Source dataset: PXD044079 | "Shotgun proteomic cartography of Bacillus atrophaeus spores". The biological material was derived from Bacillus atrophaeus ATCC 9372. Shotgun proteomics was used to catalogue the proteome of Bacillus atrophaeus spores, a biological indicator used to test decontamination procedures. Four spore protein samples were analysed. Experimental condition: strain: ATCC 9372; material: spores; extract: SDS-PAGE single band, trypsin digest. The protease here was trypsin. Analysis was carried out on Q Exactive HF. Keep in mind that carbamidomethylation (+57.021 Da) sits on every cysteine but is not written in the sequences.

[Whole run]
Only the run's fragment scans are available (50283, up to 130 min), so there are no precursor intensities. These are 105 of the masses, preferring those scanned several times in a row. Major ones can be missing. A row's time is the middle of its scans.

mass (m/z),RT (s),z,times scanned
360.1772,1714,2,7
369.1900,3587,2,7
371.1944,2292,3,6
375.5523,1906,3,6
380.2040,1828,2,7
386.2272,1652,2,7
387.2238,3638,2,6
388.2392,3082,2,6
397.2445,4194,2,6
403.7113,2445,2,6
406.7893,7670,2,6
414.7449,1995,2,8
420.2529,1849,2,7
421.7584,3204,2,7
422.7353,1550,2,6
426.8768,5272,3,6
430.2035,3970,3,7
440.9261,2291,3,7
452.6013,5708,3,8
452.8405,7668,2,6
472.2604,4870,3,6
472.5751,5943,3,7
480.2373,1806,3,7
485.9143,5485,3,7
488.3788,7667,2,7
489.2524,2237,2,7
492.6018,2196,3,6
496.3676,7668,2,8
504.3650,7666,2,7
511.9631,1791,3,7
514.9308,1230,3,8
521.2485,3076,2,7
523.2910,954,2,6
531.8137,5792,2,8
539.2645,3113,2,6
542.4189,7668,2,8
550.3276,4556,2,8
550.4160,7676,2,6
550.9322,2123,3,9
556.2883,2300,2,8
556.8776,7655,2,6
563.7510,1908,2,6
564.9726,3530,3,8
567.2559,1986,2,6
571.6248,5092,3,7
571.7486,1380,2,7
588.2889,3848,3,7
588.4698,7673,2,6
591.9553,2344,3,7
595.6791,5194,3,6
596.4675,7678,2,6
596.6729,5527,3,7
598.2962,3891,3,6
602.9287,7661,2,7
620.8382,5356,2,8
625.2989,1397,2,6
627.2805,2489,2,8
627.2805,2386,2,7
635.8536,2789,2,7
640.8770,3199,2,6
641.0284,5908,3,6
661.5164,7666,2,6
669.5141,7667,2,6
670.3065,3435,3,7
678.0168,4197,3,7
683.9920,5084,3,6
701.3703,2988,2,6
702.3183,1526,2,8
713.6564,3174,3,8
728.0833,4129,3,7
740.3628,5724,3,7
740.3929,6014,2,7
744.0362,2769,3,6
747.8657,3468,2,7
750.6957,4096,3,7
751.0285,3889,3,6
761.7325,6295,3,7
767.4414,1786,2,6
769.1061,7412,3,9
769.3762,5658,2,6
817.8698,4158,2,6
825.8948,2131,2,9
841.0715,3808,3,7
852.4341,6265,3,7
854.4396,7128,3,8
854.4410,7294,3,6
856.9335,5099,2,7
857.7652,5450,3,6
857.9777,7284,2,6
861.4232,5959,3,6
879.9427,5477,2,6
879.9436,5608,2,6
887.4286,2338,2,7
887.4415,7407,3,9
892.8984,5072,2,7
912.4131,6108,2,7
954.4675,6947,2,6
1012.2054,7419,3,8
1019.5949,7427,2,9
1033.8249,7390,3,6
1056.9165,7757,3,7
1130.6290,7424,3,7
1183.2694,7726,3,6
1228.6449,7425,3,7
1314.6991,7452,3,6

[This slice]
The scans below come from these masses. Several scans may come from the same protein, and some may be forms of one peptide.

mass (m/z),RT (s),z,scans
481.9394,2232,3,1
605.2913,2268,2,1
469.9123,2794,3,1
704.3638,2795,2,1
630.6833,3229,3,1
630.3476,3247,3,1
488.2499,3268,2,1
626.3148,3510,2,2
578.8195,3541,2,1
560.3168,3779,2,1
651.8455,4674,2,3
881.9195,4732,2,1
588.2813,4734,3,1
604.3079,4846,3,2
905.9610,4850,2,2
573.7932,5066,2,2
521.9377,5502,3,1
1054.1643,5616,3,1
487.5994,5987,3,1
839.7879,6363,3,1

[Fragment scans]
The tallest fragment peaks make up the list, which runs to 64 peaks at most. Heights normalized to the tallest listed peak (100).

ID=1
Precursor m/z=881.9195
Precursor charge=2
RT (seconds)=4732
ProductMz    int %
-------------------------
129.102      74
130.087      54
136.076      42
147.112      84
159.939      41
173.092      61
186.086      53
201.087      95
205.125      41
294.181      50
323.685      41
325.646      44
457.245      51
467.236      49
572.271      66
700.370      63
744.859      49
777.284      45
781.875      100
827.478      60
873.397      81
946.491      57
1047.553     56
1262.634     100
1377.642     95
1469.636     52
Identified fragments:
y1-18: 129.102
y1-17: 130.087
immonium Y: 136.076
y1: 147.112
a2: 173.092
internal GQ: 186.086
b2: 201.087
y2: 294.181
y3: 457.245
y4: 572.271
y5: 700.370
y12-17^2+: 744.859
y13^2+: 781.875
precursor-17^2+: 873.397
y7: 946.491
y8: 1047.553
y10: 1262.634
y11: 1377.642
b13: 1469.636
ID: AEGQDTNTFVKDYFK [99%]
Protein: Oxidoreductase (BATR1942_14520, A0ABM5M0Z2)

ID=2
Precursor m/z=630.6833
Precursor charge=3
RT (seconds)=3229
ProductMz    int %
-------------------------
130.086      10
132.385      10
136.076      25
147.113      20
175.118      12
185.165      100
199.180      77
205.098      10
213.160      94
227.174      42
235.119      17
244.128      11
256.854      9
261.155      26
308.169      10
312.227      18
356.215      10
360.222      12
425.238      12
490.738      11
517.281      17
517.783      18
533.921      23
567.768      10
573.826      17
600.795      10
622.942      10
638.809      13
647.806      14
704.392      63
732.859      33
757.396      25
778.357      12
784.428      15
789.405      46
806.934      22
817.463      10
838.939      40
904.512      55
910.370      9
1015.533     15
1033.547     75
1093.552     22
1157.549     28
Identified fragments:
y1-17: 130.086
y1: 147.113
a2: 185.165
b2: 213.160
internal HP: 235.119
y2-17: 244.128
y2: 261.155
internal AVH: 308.169
b3: 312.227
y3: 360.222
y11-18^2+: 638.809
y11^2+: 647.806
y13^2+: 732.859
y14^2+: 789.405
y15^2+: 838.939
y10-64: 1093.552
y10: 1157.549
ID: VLVLAVHPHM(ox)ETSVVNK picked at isotope +1 [98%]
Protein: Nitroreductase (BATR1942_15900, A0ABN3ZDM7)

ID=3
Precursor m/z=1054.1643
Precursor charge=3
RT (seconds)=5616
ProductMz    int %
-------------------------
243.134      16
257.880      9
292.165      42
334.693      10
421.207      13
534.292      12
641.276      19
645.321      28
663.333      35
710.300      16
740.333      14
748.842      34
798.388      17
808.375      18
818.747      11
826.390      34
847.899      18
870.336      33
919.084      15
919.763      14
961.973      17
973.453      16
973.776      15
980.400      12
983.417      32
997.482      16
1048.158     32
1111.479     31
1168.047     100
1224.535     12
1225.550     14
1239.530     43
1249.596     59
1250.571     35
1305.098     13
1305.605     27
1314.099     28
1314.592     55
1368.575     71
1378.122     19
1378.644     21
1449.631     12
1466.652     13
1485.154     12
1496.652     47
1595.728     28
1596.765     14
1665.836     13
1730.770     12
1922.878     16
Identified fragments:
b2: 243.134
internal YK: 292.165
internal YKE: 421.207
b4: 534.292
internal PDEAID: 641.276
b5-18: 645.321
b5: 663.333
y5: 710.300
y11-17^2+: 740.333
y11^2+: 748.842
y12^2+: 798.388
b6-18: 808.375
b6: 826.390
y13^2+: 847.899
y6: 870.336
y15^2+: 961.973
y23^3+: 973.453
y7: 983.417
y16^2+: 997.482
precursor-18^3+: 1048.158
y8: 1111.479
y19^2+: 1168.047
y9: 1239.530
y20^2+: 1249.596
y21-18^2+: 1305.098
y21-17^2+: 1305.605
y21^2+: 1314.099
y21^2+ M+1: 1314.592
y10: 1368.575
y22^2+: 1378.122
b12-17: 1449.631
b12: 1466.652
b24-17^2+: 1485.154
y11: 1496.652
y12: 1595.728
ID: ELYKEYPDEAIDVVKEQQLCEQYDR [99%]
Protein: Nitroreductase (BATR1942_15900, A0ABN3ZDM7)

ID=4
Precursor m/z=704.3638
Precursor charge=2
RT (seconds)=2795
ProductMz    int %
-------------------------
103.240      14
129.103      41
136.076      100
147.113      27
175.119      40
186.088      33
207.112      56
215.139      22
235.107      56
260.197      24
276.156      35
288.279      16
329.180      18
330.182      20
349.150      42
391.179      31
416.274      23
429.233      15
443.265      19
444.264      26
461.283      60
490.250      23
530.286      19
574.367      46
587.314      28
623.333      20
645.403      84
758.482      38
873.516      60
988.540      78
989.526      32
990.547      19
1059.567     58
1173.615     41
Identified fragments:
immonium Y: 136.076
y1: 175.119
internal AN: 186.088
a2: 207.112
b2: 235.107
b3: 349.150
y4: 461.283
y5: 574.367
y11^2+: 587.314
y6: 645.403
y7: 758.482
y8: 873.516
y9: 988.540
y10: 1059.567
y11: 1173.615
ID: YANADDIAISAKR [99%]
Protein: Nitroreductase (BATR1942_15900, A0ABN3ZDM7)

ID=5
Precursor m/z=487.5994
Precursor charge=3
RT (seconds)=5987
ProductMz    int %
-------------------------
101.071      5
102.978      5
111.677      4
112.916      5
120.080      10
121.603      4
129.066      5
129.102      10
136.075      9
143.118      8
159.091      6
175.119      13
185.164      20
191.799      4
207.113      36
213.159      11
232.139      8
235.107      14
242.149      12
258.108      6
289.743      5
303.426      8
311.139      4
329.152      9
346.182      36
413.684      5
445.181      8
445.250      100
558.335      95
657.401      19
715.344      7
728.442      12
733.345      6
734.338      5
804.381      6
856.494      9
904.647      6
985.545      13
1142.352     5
Identified fragments:
immonium Q: 101.071
immonium F: 120.080
internal GA: 129.066
y1: 175.119
internal VI-28: 185.164
a2: 207.113
internal VI: 213.159
y2: 232.139
b2: 235.107
internal LQ: 242.149
internal QE: 258.108
y3-17: 329.152
y3: 346.182
y4: 445.250
y5: 558.335
y6: 657.401
b7-18: 715.344
y7: 728.442
b7: 733.345
b8: 804.381
y9: 856.494
y10: 985.545
ID: SFLQEGAAVIVNGR [99%]
Protein: Oxidoreductase (BATR1942_14520, A0ABM5M0Z2)

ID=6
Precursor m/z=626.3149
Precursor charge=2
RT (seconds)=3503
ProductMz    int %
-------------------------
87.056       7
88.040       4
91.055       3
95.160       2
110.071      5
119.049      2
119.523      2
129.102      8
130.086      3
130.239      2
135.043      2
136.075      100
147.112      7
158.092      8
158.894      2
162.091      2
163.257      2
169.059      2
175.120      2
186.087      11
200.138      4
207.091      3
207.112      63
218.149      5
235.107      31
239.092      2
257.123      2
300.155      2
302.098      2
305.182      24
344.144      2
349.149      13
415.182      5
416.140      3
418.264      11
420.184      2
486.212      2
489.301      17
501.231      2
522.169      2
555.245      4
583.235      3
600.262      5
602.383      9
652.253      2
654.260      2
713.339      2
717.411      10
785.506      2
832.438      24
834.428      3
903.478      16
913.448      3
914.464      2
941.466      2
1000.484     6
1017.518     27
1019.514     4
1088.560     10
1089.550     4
Compared with scan 4, this peptide measures about 156.10 Da lighter. Shared peaks include scan 4's b2 and b3. Moved by the same mass: that scan's y4 to 305.182 (y3 here), y5 to 418.264 (y4 here), y6 to 489.301 (y5 here), y7 to 602.383 (y6 here), y8 to 717.411 (y7 here).
Identified fragments:
immonium N: 87.056
immonium D: 88.040
y1-18: 129.102
y1-17: 130.086
immonium Y: 136.075
y1: 147.112
internal AN-28: 158.092
internal AN: 186.087
y2-18: 200.138
a2: 207.112
y2: 218.149
b2: 235.107
internal ANA: 257.123
internal DIA: 300.155
internal ADD: 302.098
y3: 305.182
internal DDI: 344.144
b3: 349.149
internal ADDI: 415.182
internal NADD: 416.140
y4: 418.264
b4: 420.184
y5: 489.301
y6: 602.383
y7: 717.411
y8: 832.438
y9: 903.478
y10-17: 1000.484
y10: 1017.518
y11: 1088.560
ID: YANADDIAISAK [99%]
Protein: Nitroreductase (BATR1942_15900, A0ABN3ZDM7)

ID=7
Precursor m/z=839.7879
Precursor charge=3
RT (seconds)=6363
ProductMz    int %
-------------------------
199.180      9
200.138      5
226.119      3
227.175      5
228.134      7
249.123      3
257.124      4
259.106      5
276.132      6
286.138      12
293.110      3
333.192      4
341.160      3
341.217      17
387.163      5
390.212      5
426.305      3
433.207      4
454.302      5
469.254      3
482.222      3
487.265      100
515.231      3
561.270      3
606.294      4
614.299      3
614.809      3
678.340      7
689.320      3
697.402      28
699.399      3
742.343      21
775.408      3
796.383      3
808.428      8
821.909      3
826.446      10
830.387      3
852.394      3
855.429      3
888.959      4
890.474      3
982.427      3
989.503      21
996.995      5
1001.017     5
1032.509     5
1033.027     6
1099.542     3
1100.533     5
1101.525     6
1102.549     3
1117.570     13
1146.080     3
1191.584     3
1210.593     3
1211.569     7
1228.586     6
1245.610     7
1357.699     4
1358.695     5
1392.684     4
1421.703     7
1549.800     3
Identified fragments:
a2: 199.180
b2: 227.175
internal AGV: 228.134
b3: 341.217
a4: 426.305
b4: 454.302
y4: 482.222
y10^2+: 606.294
y6-64: 678.340
y6: 742.343
y13^2+: 775.408
y7: 855.429
y16^2+: 888.959
y18^2+: 996.995
y19^2+: 1032.509
y21^2+: 1146.080
y10: 1211.569
y12: 1421.703
y13: 1549.800
ID: ILNIASEAGVKPLPQMIPYSM(ox)TK [99%]
Protein: Oxidoreductase (BATR1942_14520, A0ABM5M0Z2)
Probable second peptide in the scan: GVEFQQYEPIPGWK/2 at m/z 839.42, with b3 286.138, y2 333.192, y3 390.212, b4 433.207, y4 487.265, b6 689.320, y6 697.402, y8 989.503, y10 1245.610, y11 1392.684

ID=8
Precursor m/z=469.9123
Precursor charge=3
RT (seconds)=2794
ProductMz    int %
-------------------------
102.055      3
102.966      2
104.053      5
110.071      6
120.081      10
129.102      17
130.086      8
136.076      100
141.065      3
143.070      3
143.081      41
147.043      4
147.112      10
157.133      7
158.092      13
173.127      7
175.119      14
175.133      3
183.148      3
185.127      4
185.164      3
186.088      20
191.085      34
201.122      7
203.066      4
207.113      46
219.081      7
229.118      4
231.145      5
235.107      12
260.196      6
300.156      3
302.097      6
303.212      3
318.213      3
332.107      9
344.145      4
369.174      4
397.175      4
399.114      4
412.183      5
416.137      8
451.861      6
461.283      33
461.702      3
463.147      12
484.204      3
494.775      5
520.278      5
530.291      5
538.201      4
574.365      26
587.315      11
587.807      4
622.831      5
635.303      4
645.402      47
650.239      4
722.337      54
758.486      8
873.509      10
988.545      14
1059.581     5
The same neutral mass as scan 4, at another charge and at about the same time. The peaks in common include scan 4's y4, y5, y6, y7, y8, y9, y10 and y11^2+.
Identified fragments:
immonium Y: 136.076
internal IA-28: 157.133
y1-17: 158.092
internal IS-28: 173.127
y1: 175.119
internal IA: 185.127
internal AN: 186.088
internal IS: 201.122
a2: 207.113
internal DI: 229.118
y4^2+: 231.145
b2: 235.107
internal DIA: 300.156
internal ADD: 302.097
y2: 303.212
internal DDI: 344.145
internal NADD: 416.137
y4: 461.283
y9^2+: 494.775
y10^2+: 530.291
y5: 574.365
y11^2+: 587.315
y12^2+: 622.831
y6: 645.402
b6: 650.239
y7: 758.486
y8: 873.509
y9: 988.545
y10: 1059.581
ID: YANADDIAISAKR [99%]
Protein: Nitroreductase (BATR1942_15900, A0ABN3ZDM7)

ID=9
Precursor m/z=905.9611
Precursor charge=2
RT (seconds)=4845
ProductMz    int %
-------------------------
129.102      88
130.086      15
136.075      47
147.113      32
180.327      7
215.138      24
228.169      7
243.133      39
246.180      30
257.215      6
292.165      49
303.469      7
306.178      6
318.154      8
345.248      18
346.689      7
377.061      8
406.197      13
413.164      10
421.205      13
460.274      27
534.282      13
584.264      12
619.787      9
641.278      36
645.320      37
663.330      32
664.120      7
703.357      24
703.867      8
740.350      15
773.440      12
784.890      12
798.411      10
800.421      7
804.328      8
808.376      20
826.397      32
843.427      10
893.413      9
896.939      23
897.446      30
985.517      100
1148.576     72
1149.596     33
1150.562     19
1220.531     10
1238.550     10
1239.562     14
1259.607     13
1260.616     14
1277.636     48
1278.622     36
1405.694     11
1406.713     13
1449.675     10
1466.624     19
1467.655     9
Relative to scan 3, this peptide measures about 1349.56 Da lighter. The peaks in common include that scan's b2, b4, b5 and b6. Moved by the same mass, divided by the ion's charge: scan 3's y22^2+ to 703.357 (y12^2+ here).
Identified fragments:
y1-18: 129.102
y1-17: 130.086
immonium Y: 136.075
y1: 147.113
a2: 215.138
y2-18: 228.169
b2: 243.133
y2: 246.180
internal YK: 292.165
y3: 345.248
b3: 406.197
internal PDEA: 413.164
internal YKE: 421.205
y4: 460.274
b4: 534.282
b9^2+: 584.264
b10^2+: 619.787
internal PDEAID: 641.278
b5-18: 645.320
b5: 663.330
y12^2+: 703.357
y7: 773.440
y13^2+: 784.890
b6-18: 808.376
b6: 826.397
precursor-18^2+: 896.939
precursor-17^2+: 897.446
y9: 985.517
y10: 1148.576
b10-18: 1220.531
b10: 1238.550
b10 M+1: 1239.562
y11-18: 1259.607
y11-17: 1260.616
y11: 1277.636
y12: 1405.694
ID: ELYKEYPDEAIDVVK [99%]
Protein: Nitroreductase (BATR1942_15900, A0ABN3ZDM7)

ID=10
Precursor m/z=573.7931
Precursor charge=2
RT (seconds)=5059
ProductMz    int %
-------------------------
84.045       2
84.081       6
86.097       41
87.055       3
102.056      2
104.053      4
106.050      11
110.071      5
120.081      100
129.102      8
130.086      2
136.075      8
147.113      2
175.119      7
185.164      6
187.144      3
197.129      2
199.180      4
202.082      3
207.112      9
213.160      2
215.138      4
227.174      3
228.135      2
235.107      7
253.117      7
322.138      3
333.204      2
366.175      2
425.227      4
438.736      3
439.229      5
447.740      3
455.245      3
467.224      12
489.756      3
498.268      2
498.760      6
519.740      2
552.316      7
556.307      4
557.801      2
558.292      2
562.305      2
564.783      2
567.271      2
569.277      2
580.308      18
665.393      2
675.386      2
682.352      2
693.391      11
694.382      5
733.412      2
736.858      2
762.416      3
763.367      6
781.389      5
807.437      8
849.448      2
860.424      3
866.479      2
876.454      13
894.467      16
Identified fragments:
immonium L/I: 86.097
immonium N: 87.055
y1: 106.050
immonium H: 110.071
immonium F: 120.081
a2: 187.144
b2-18: 197.129
internal IL-28: 199.180
internal NS: 202.082
b2: 215.138
internal IL: 227.174
internal LN: 228.135
y2-18: 235.107
y2: 253.117
y3-18: 322.138
internal DHI: 366.175
b8-18^2+: 438.736
b8-17^2+: 439.229
b8^2+: 447.740
b4: 467.224
a5: 552.316
b5-18: 562.305
precursor-18^2+: 564.783
y5: 567.271
b5: 580.308
a6: 665.393
b6-18: 675.386
b6: 693.391
b7: 807.437
b8-18: 876.454
b8: 894.467
ID: LTDHILNSFS [99%]
Protein: Nitroreductase (BATR1942_15900, A0ABN3ZDM7)

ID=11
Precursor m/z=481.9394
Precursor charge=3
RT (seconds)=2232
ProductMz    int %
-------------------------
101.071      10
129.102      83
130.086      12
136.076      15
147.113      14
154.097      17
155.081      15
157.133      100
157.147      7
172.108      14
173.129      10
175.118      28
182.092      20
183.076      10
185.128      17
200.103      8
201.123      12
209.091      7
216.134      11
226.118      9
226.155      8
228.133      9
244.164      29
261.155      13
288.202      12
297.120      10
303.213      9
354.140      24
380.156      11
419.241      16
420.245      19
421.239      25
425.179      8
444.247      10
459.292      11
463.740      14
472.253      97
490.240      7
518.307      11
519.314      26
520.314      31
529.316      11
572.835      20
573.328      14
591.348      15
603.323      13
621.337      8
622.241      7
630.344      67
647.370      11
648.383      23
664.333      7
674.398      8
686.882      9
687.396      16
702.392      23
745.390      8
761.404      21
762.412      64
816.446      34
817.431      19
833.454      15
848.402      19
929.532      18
Identified fragments:
y1-18: 129.102
y1-17: 130.086
y1: 147.113
a2: 157.133
b2: 185.128
y2-18: 226.155
y2: 244.164
internal IDSK: 444.247
y4: 459.292
y9-18^2+: 520.314
y9^2+: 529.316
y10^2+: 572.835
y11-18^2+: 621.337
y11^2+: 630.344
y12^2+: 686.882
y6: 687.396
y7: 816.446
y8: 929.532
ID: AIDSKLEEVSKPK [99%]
Protein: Glucokinase (BATR1942_10740, A0ABN3ZAU9)

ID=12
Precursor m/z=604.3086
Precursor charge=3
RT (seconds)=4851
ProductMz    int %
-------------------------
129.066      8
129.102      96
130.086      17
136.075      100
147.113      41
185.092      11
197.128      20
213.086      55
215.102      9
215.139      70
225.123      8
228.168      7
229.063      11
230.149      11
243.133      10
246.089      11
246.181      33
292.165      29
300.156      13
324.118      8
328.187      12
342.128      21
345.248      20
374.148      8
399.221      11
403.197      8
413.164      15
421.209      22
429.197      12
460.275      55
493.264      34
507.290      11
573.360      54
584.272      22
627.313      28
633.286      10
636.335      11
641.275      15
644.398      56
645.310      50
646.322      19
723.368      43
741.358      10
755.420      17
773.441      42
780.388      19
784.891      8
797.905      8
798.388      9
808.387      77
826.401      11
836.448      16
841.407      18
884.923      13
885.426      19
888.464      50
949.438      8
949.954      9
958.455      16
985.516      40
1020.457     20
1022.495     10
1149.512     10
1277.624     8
The same neutral mass as scan 9, at another charge and at about the same time. The peaks in common include that scan's y1, y2, y3, y4, y7, y9, y11 and y13^2+.
Identified fragments:
y1-18: 129.102
y1-17: 130.086
immonium Y: 136.075
y1: 147.113
internal PD-28: 185.092
internal PD: 213.086
internal DV: 215.102
a2: 215.139
b2-18: 225.123
b2: 243.133
y2: 246.181
internal YK: 292.165
internal AID: 300.156
internal PDE-18: 324.118
internal IDV: 328.187
internal PDE: 342.128
y3: 345.248
internal AIDV: 399.221
internal YKE-18: 403.197
internal PDEA: 413.164
internal YKE: 421.209
internal DEAI: 429.197
y4: 460.275
y9^2+: 493.264
y5: 573.360
internal YKEY: 584.272
internal PDEAID: 641.275
y6: 644.398
y7-18: 755.420
y7: 773.441
y13^2+: 784.891
b6-18: 808.387
b6: 826.401
y8: 888.464
y9: 985.516
b8-18: 1020.457
b9-18: 1149.512
y11: 1277.624
ID: ELYKEYPDEAIDVVK [99%]
Protein: Nitroreductase (BATR1942_15900, A0ABN3ZDM7)

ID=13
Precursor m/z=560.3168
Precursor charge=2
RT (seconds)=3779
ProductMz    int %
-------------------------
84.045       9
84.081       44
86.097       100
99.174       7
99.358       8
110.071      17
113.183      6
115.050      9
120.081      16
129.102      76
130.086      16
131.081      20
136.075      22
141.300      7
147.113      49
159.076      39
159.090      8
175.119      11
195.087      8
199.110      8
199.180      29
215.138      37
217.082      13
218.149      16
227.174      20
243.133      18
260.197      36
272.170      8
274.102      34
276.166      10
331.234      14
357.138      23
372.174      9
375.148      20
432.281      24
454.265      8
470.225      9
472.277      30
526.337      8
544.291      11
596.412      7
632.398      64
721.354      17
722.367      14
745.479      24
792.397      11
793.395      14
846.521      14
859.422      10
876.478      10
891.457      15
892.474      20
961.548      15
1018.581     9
Identified fragments:
immonium K-17: 84.081
immonium L/I: 86.097
y1-18: 129.102
y1-17: 130.086
a2: 131.081
y1: 147.113
b2: 159.076
internal TI: 215.138
internal DT: 217.082
y2: 218.149
b3: 274.102
y3: 331.234
b4-18: 357.138
b4: 375.148
y4: 432.281
b5-18: 470.225
y9-18^2+: 472.277
y6: 632.398
y7: 745.479
y8: 846.521
y9: 961.548
y10: 1018.581
ID: TGDTITVTIAK [99%]
Protein: Glucokinase (BATR1942_10740, A0ABN3ZAU9)

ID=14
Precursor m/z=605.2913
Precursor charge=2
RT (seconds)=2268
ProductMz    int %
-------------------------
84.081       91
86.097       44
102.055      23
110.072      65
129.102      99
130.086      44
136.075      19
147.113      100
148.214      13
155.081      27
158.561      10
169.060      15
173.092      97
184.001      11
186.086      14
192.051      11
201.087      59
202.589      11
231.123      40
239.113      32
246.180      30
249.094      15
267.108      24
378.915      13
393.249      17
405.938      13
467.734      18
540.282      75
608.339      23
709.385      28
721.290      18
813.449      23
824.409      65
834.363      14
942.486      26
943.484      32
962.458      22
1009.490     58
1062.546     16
Compared with scan 1, the neutral mass is about 553.26 Da lighter. Recurring here: that scan's b2 and y1. Moved by the same mass: that scan's y10 to 709.385 (y6 here).
Identified fragments:
immonium K-17: 84.081
immonium E: 102.055
y1-18: 129.102
y1-17: 130.086
y1: 147.113
a2: 173.092
b2: 201.087
y2: 246.180
y3: 393.249
y8-18^2+: 467.734
y5: 608.339
y6: 709.385
y7: 824.409
y9: 1009.490
ID: AEGQDTNTFVK [99%]
Protein: Oxidoreductase (BATR1942_14520, A0ABM5M0Z2)

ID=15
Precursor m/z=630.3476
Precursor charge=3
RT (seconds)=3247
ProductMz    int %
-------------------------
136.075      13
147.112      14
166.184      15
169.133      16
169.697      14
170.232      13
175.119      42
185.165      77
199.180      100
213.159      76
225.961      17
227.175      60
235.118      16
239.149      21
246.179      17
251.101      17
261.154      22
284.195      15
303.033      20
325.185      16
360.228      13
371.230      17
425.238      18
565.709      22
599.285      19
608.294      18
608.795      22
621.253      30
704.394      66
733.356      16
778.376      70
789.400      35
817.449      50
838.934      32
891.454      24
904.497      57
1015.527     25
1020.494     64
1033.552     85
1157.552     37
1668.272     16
Identified fragments:
y1: 147.112
a2: 185.165
b2: 213.159
y2: 261.154
internal VLA: 284.195
y3: 360.228
y14^2+: 789.400
y15^2+: 838.934
y10: 1157.552
ID: VLVLAVHPHM(ox)ETSVVNK [90%]
Protein: Nitroreductase (BATR1942_15900, A0ABN3ZDM7)

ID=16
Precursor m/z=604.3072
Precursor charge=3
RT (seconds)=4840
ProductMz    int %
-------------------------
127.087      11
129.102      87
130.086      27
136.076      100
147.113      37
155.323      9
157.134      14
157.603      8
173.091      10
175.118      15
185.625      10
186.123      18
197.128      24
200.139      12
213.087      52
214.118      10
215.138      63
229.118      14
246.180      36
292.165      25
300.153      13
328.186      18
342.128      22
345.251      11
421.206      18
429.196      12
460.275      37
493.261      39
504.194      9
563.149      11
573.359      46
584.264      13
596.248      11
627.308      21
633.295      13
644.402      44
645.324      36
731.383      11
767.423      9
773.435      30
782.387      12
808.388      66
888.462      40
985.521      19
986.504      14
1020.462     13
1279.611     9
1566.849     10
The same precursor as scan 12 and at about the same time. Recurring here: that scan's y3, y4, y5, y6, y7, y8, y9 and y9^2+.
Identified fragments:
y1-18: 129.102
y1-17: 130.086
immonium Y: 136.076
y1: 147.113
internal PD: 213.087
a2: 215.138
internal ID: 229.118
y2: 246.180
internal YK: 292.165
internal AID: 300.153
internal IDV: 328.186
internal PDE: 342.128
y3: 345.251
internal YKE: 421.206
internal DEAI: 429.196
y4: 460.275
y9^2+: 493.261
y5: 573.359
b9^2+: 584.264
y6: 644.402
b5-18: 645.324
y7: 773.435
b6-18: 808.388
y8: 888.462
y9: 985.521
b8-18: 1020.462
ID: ELYKEYPDEAIDVVK [99%]
Protein: Nitroreductase (BATR1942_15900, A0ABN3ZDM7)

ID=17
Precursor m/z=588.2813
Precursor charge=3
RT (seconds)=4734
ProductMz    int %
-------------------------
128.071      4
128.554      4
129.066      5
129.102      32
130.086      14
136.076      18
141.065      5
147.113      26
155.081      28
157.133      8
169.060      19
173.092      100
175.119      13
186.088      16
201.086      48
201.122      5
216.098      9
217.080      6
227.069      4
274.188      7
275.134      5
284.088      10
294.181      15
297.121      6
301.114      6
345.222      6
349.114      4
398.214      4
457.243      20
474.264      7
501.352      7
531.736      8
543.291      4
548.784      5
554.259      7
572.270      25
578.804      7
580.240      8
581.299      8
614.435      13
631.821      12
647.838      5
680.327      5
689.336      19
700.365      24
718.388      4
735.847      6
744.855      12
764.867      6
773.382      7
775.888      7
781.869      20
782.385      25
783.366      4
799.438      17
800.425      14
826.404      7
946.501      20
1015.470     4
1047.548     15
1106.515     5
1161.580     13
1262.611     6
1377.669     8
The same neutral mass as scan 1, at another charge and at about the same time. The peaks in common include scan 1's y2, y3, y4, y5, y7, y8, y11 and y13^2+.
Identified fragments:
y1-18: 129.102
y1-17: 130.086
immonium Y: 136.076
y1: 147.113
a2: 173.092
internal GQ: 186.088
b2: 201.086
internal TN: 216.098
internal DT: 217.080
y2: 294.181
internal GQD: 301.114
y3: 457.243
y4-18: 554.259
y4: 572.270
y9^2+: 581.299
y10^2+: 631.821
y11-18^2+: 680.327
y11^2+: 689.336
y5: 700.365
y12-17^2+: 744.855
y13^2+: 781.869
y6: 799.438
y7: 946.501
y8: 1047.548
y11: 1377.669
ID: AEGQDTNTFVKDYFK [99%]
Protein: Oxidoreductase (BATR1942_14520, A0ABM5M0Z2)

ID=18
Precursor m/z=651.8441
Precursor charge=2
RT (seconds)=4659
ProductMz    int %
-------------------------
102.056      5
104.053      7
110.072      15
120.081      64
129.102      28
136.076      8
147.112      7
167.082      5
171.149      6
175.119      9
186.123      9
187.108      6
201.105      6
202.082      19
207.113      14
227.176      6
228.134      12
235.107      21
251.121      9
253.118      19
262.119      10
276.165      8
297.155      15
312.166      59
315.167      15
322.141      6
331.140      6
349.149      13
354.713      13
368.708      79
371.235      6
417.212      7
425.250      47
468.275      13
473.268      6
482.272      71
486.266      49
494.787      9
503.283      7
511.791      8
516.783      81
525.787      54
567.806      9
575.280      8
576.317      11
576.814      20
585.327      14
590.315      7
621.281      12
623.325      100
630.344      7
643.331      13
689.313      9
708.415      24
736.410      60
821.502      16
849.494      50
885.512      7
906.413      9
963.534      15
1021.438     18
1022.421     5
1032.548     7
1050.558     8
Relative to scan 10, the neutral mass is about 156.10 Da heavier. The peaks in common include that scan's y2. Shifted by that mass: scan 10's b4 to 623.325 (b5 here), b5 to 736.410 (b6 here), b6 to 849.494 (b7 here), b7 to 963.534 (b8 here), b8 to 1050.558 (b9 here).
Identified fragments:
immonium H: 110.072
immonium F: 120.081
internal NS: 202.082
internal IL: 227.176
internal LN: 228.134
y2-18: 235.107
y2: 253.118
internal LNS-18: 297.155
b5^2+: 312.166
internal LNS: 315.167
y3-18: 322.141
internal NSF-18: 331.140
internal NSF: 349.149
b6^2+: 368.708
b7^2+: 425.250
b8-18^2+: 473.268
b8^2+: 482.272
b4: 486.266
b9-18^2+: 516.783
b9^2+: 525.787
b10-18^2+: 590.315
b5: 623.325
precursor-17^2+: 643.331
a6: 708.415
b6: 736.410
a7: 821.502
b7: 849.494
b8: 963.534
b9-18: 1032.548
b9: 1050.558
ID: RLTDHILNSFS [99%]
Protein: Nitroreductase (BATR1942_15900, A0ABN3ZDM7)

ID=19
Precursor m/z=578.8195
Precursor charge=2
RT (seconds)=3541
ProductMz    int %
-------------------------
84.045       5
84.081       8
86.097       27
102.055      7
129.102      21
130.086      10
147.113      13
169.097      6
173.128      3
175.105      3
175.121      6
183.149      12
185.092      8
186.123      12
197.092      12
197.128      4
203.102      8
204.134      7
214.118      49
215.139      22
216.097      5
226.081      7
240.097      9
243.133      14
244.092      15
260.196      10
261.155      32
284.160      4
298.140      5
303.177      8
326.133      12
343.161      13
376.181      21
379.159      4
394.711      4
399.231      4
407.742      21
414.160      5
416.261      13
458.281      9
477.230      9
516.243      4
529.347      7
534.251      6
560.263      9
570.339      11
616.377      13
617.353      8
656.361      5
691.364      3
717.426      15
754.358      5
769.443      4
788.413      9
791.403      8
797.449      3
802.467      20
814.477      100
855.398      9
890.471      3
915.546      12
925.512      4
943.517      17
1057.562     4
Identified fragments:
immonium E-18: 84.045
immonium L/I: 86.097
immonium E: 102.055
y1: 175.121
a2: 186.123
b2-17: 197.092
b2: 214.118
internal NE-28: 216.097
internal NE-18: 226.081
internal NE: 244.092
y2: 303.177
b3-17: 326.133
b3: 343.161
y3-17: 399.231
y7^2+: 407.742
y3: 416.261
y4: 529.347
y5: 616.377
y6: 717.426
y7-17: 797.449
y7: 814.477
y8-18: 925.512
y8: 943.517
y9: 1057.562
ID: VNEPTSLIQR [99%]
Protein: Oxidoreductase (BATR1942_14520, A0ABM5M0Z2)
Probable second peptide in the scan: ELIGKVEELK/2 at m/z 579.34, with y1 147.113, b2 243.133, y2 260.196, y5 617.353, b7 769.443, y7 802.467, y8 915.546

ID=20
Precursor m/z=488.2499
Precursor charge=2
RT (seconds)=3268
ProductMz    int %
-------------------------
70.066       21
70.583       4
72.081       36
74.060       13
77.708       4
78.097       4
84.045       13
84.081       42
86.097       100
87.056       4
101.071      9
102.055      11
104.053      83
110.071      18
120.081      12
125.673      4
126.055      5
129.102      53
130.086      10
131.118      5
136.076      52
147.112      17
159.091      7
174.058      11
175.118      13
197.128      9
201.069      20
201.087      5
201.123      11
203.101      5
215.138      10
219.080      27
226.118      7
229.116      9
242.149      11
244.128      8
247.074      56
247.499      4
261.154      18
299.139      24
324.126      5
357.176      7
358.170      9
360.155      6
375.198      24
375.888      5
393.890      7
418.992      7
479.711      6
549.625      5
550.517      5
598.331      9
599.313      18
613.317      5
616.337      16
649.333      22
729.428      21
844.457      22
Identified fragments:
immonium Q-17: 84.045
immonium K-17: 84.081
immonium L/I: 86.097
immonium N: 87.056
immonium Q: 101.071
immonium M: 104.053
y1-18: 129.102
y1-17: 130.086
y1: 147.112
internal DL-28: 201.123
a2: 219.080
internal DL: 229.116
internal LQ: 242.149
y2-17: 244.128
b2: 247.074
y2: 261.154
internal DLQ: 357.176
y3-17: 358.170
b3: 360.155
y3: 375.198
y5-17: 599.313
y5: 616.337
y6: 729.428
y7: 844.457
ID: MDLQLNNK [99%]
Protein: Oxidoreductase (BATR1942_14520, A0ABM5M0Z2)

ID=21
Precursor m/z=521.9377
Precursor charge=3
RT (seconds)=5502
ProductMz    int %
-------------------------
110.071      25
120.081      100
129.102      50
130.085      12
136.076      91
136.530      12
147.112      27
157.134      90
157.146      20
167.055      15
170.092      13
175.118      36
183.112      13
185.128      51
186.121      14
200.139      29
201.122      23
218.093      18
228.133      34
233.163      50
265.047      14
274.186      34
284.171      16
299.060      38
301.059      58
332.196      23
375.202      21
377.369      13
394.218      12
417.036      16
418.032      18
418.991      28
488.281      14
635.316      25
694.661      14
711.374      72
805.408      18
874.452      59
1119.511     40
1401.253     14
Identified fragments:
immonium H: 110.071
immonium F: 120.081
y1-18: 129.102
y1-17: 130.085
immonium Y: 136.076
y1: 147.112
a2: 157.134
b2: 185.128
internal IN-28: 200.139
internal IN: 228.133
y2: 284.171
b3: 332.196
internal FIN: 375.202
y3-18: 394.218
y6: 711.374
y9: 1119.511
ID: LAFINMYGEIQHK [99%]
Protein: Glucokinase (BATR1942_10740, A0ABN3ZAU9)

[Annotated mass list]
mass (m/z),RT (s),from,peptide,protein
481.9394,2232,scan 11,AIDSKLEEVSKPK,Glucokinase (A0ABN3ZAU9)
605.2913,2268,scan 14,AEGQDTNTFVK,Oxidoreductase (A0ABM5M0Z2)
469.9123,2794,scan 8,YANADDIAISAKR,Nitroreductase (A0ABN3ZDM7)
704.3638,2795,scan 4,YANADDIAISAKR,Nitroreductase (A0ABN3ZDM7)
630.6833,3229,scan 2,VLVLAVHPHM(ox)ETSVVNK picked at isotope +1,Nitroreductase (A0ABN3ZDM7)
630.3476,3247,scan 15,VLVLAVHPHM(ox)ETSVVNK,Nitroreductase (A0ABN3ZDM7)
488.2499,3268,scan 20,MDLQLNNK,Oxidoreductase (A0ABM5M0Z2)
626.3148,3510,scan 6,YANADDIAISAK,Nitroreductase (A0ABN3ZDM7)
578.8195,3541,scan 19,VNEPTSLIQR,Oxidoreductase (A0ABM5M0Z2)
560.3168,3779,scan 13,TGDTITVTIAK,Glucokinase (A0ABN3ZAU9)
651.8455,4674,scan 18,RLTDHILNSFS,Nitroreductase (A0ABN3ZDM7)
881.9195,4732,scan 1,AEGQDTNTFVKDYFK,Oxidoreductase (A0ABM5M0Z2)
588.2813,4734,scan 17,AEGQDTNTFVKDYFK,Oxidoreductase (A0ABM5M0Z2)
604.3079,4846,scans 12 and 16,ELYKEYPDEAIDVVK,Nitroreductase (A0ABN3ZDM7)
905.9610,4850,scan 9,ELYKEYPDEAIDVVK,Nitroreductase (A0ABN3ZDM7)
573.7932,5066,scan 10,LTDHILNSFS,Nitroreductase (A0ABN3ZDM7)
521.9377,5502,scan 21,LAFINMYGEIQHK,Glucokinase (A0ABN3ZAU9)
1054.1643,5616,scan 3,ELYKEYPDEAIDVVKEQQLCEQYDR,Nitroreductase (A0ABN3ZDM7)
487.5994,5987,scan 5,SFLQEGAAVIVNGR,Oxidoreductase (A0ABM5M0Z2)
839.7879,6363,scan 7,ILNIASEAGVKPLPQMIPYSM(ox)TK,Oxidoreductase (A0ABM5M0Z2)

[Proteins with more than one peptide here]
- Scans 1, 5, 7, 14, 17, 19 and 20: 6 peptides of Oxidoreductase (BATR1942_14520, A0ABM5M0Z2). These scans cover residues 1-8, 26-39, 136-158 and 202-226 of its 263 residues.
- Scans 2, 3, 4, 6, 8, 9, 10, 12, 15, 16 and 18: 7 peptides of Nitroreductase (BATR1942_15900, A0ABN3ZDM7). These scans cover residues 3-19, 35-59 and 153-175 of its 175 residues.
- Scans 11, 13 and 21: 3 peptides of Glucokinase (BATR1942_10740, A0ABN3ZAU9). These scans cover residues 18-30 and 38-61 of its 321 residues.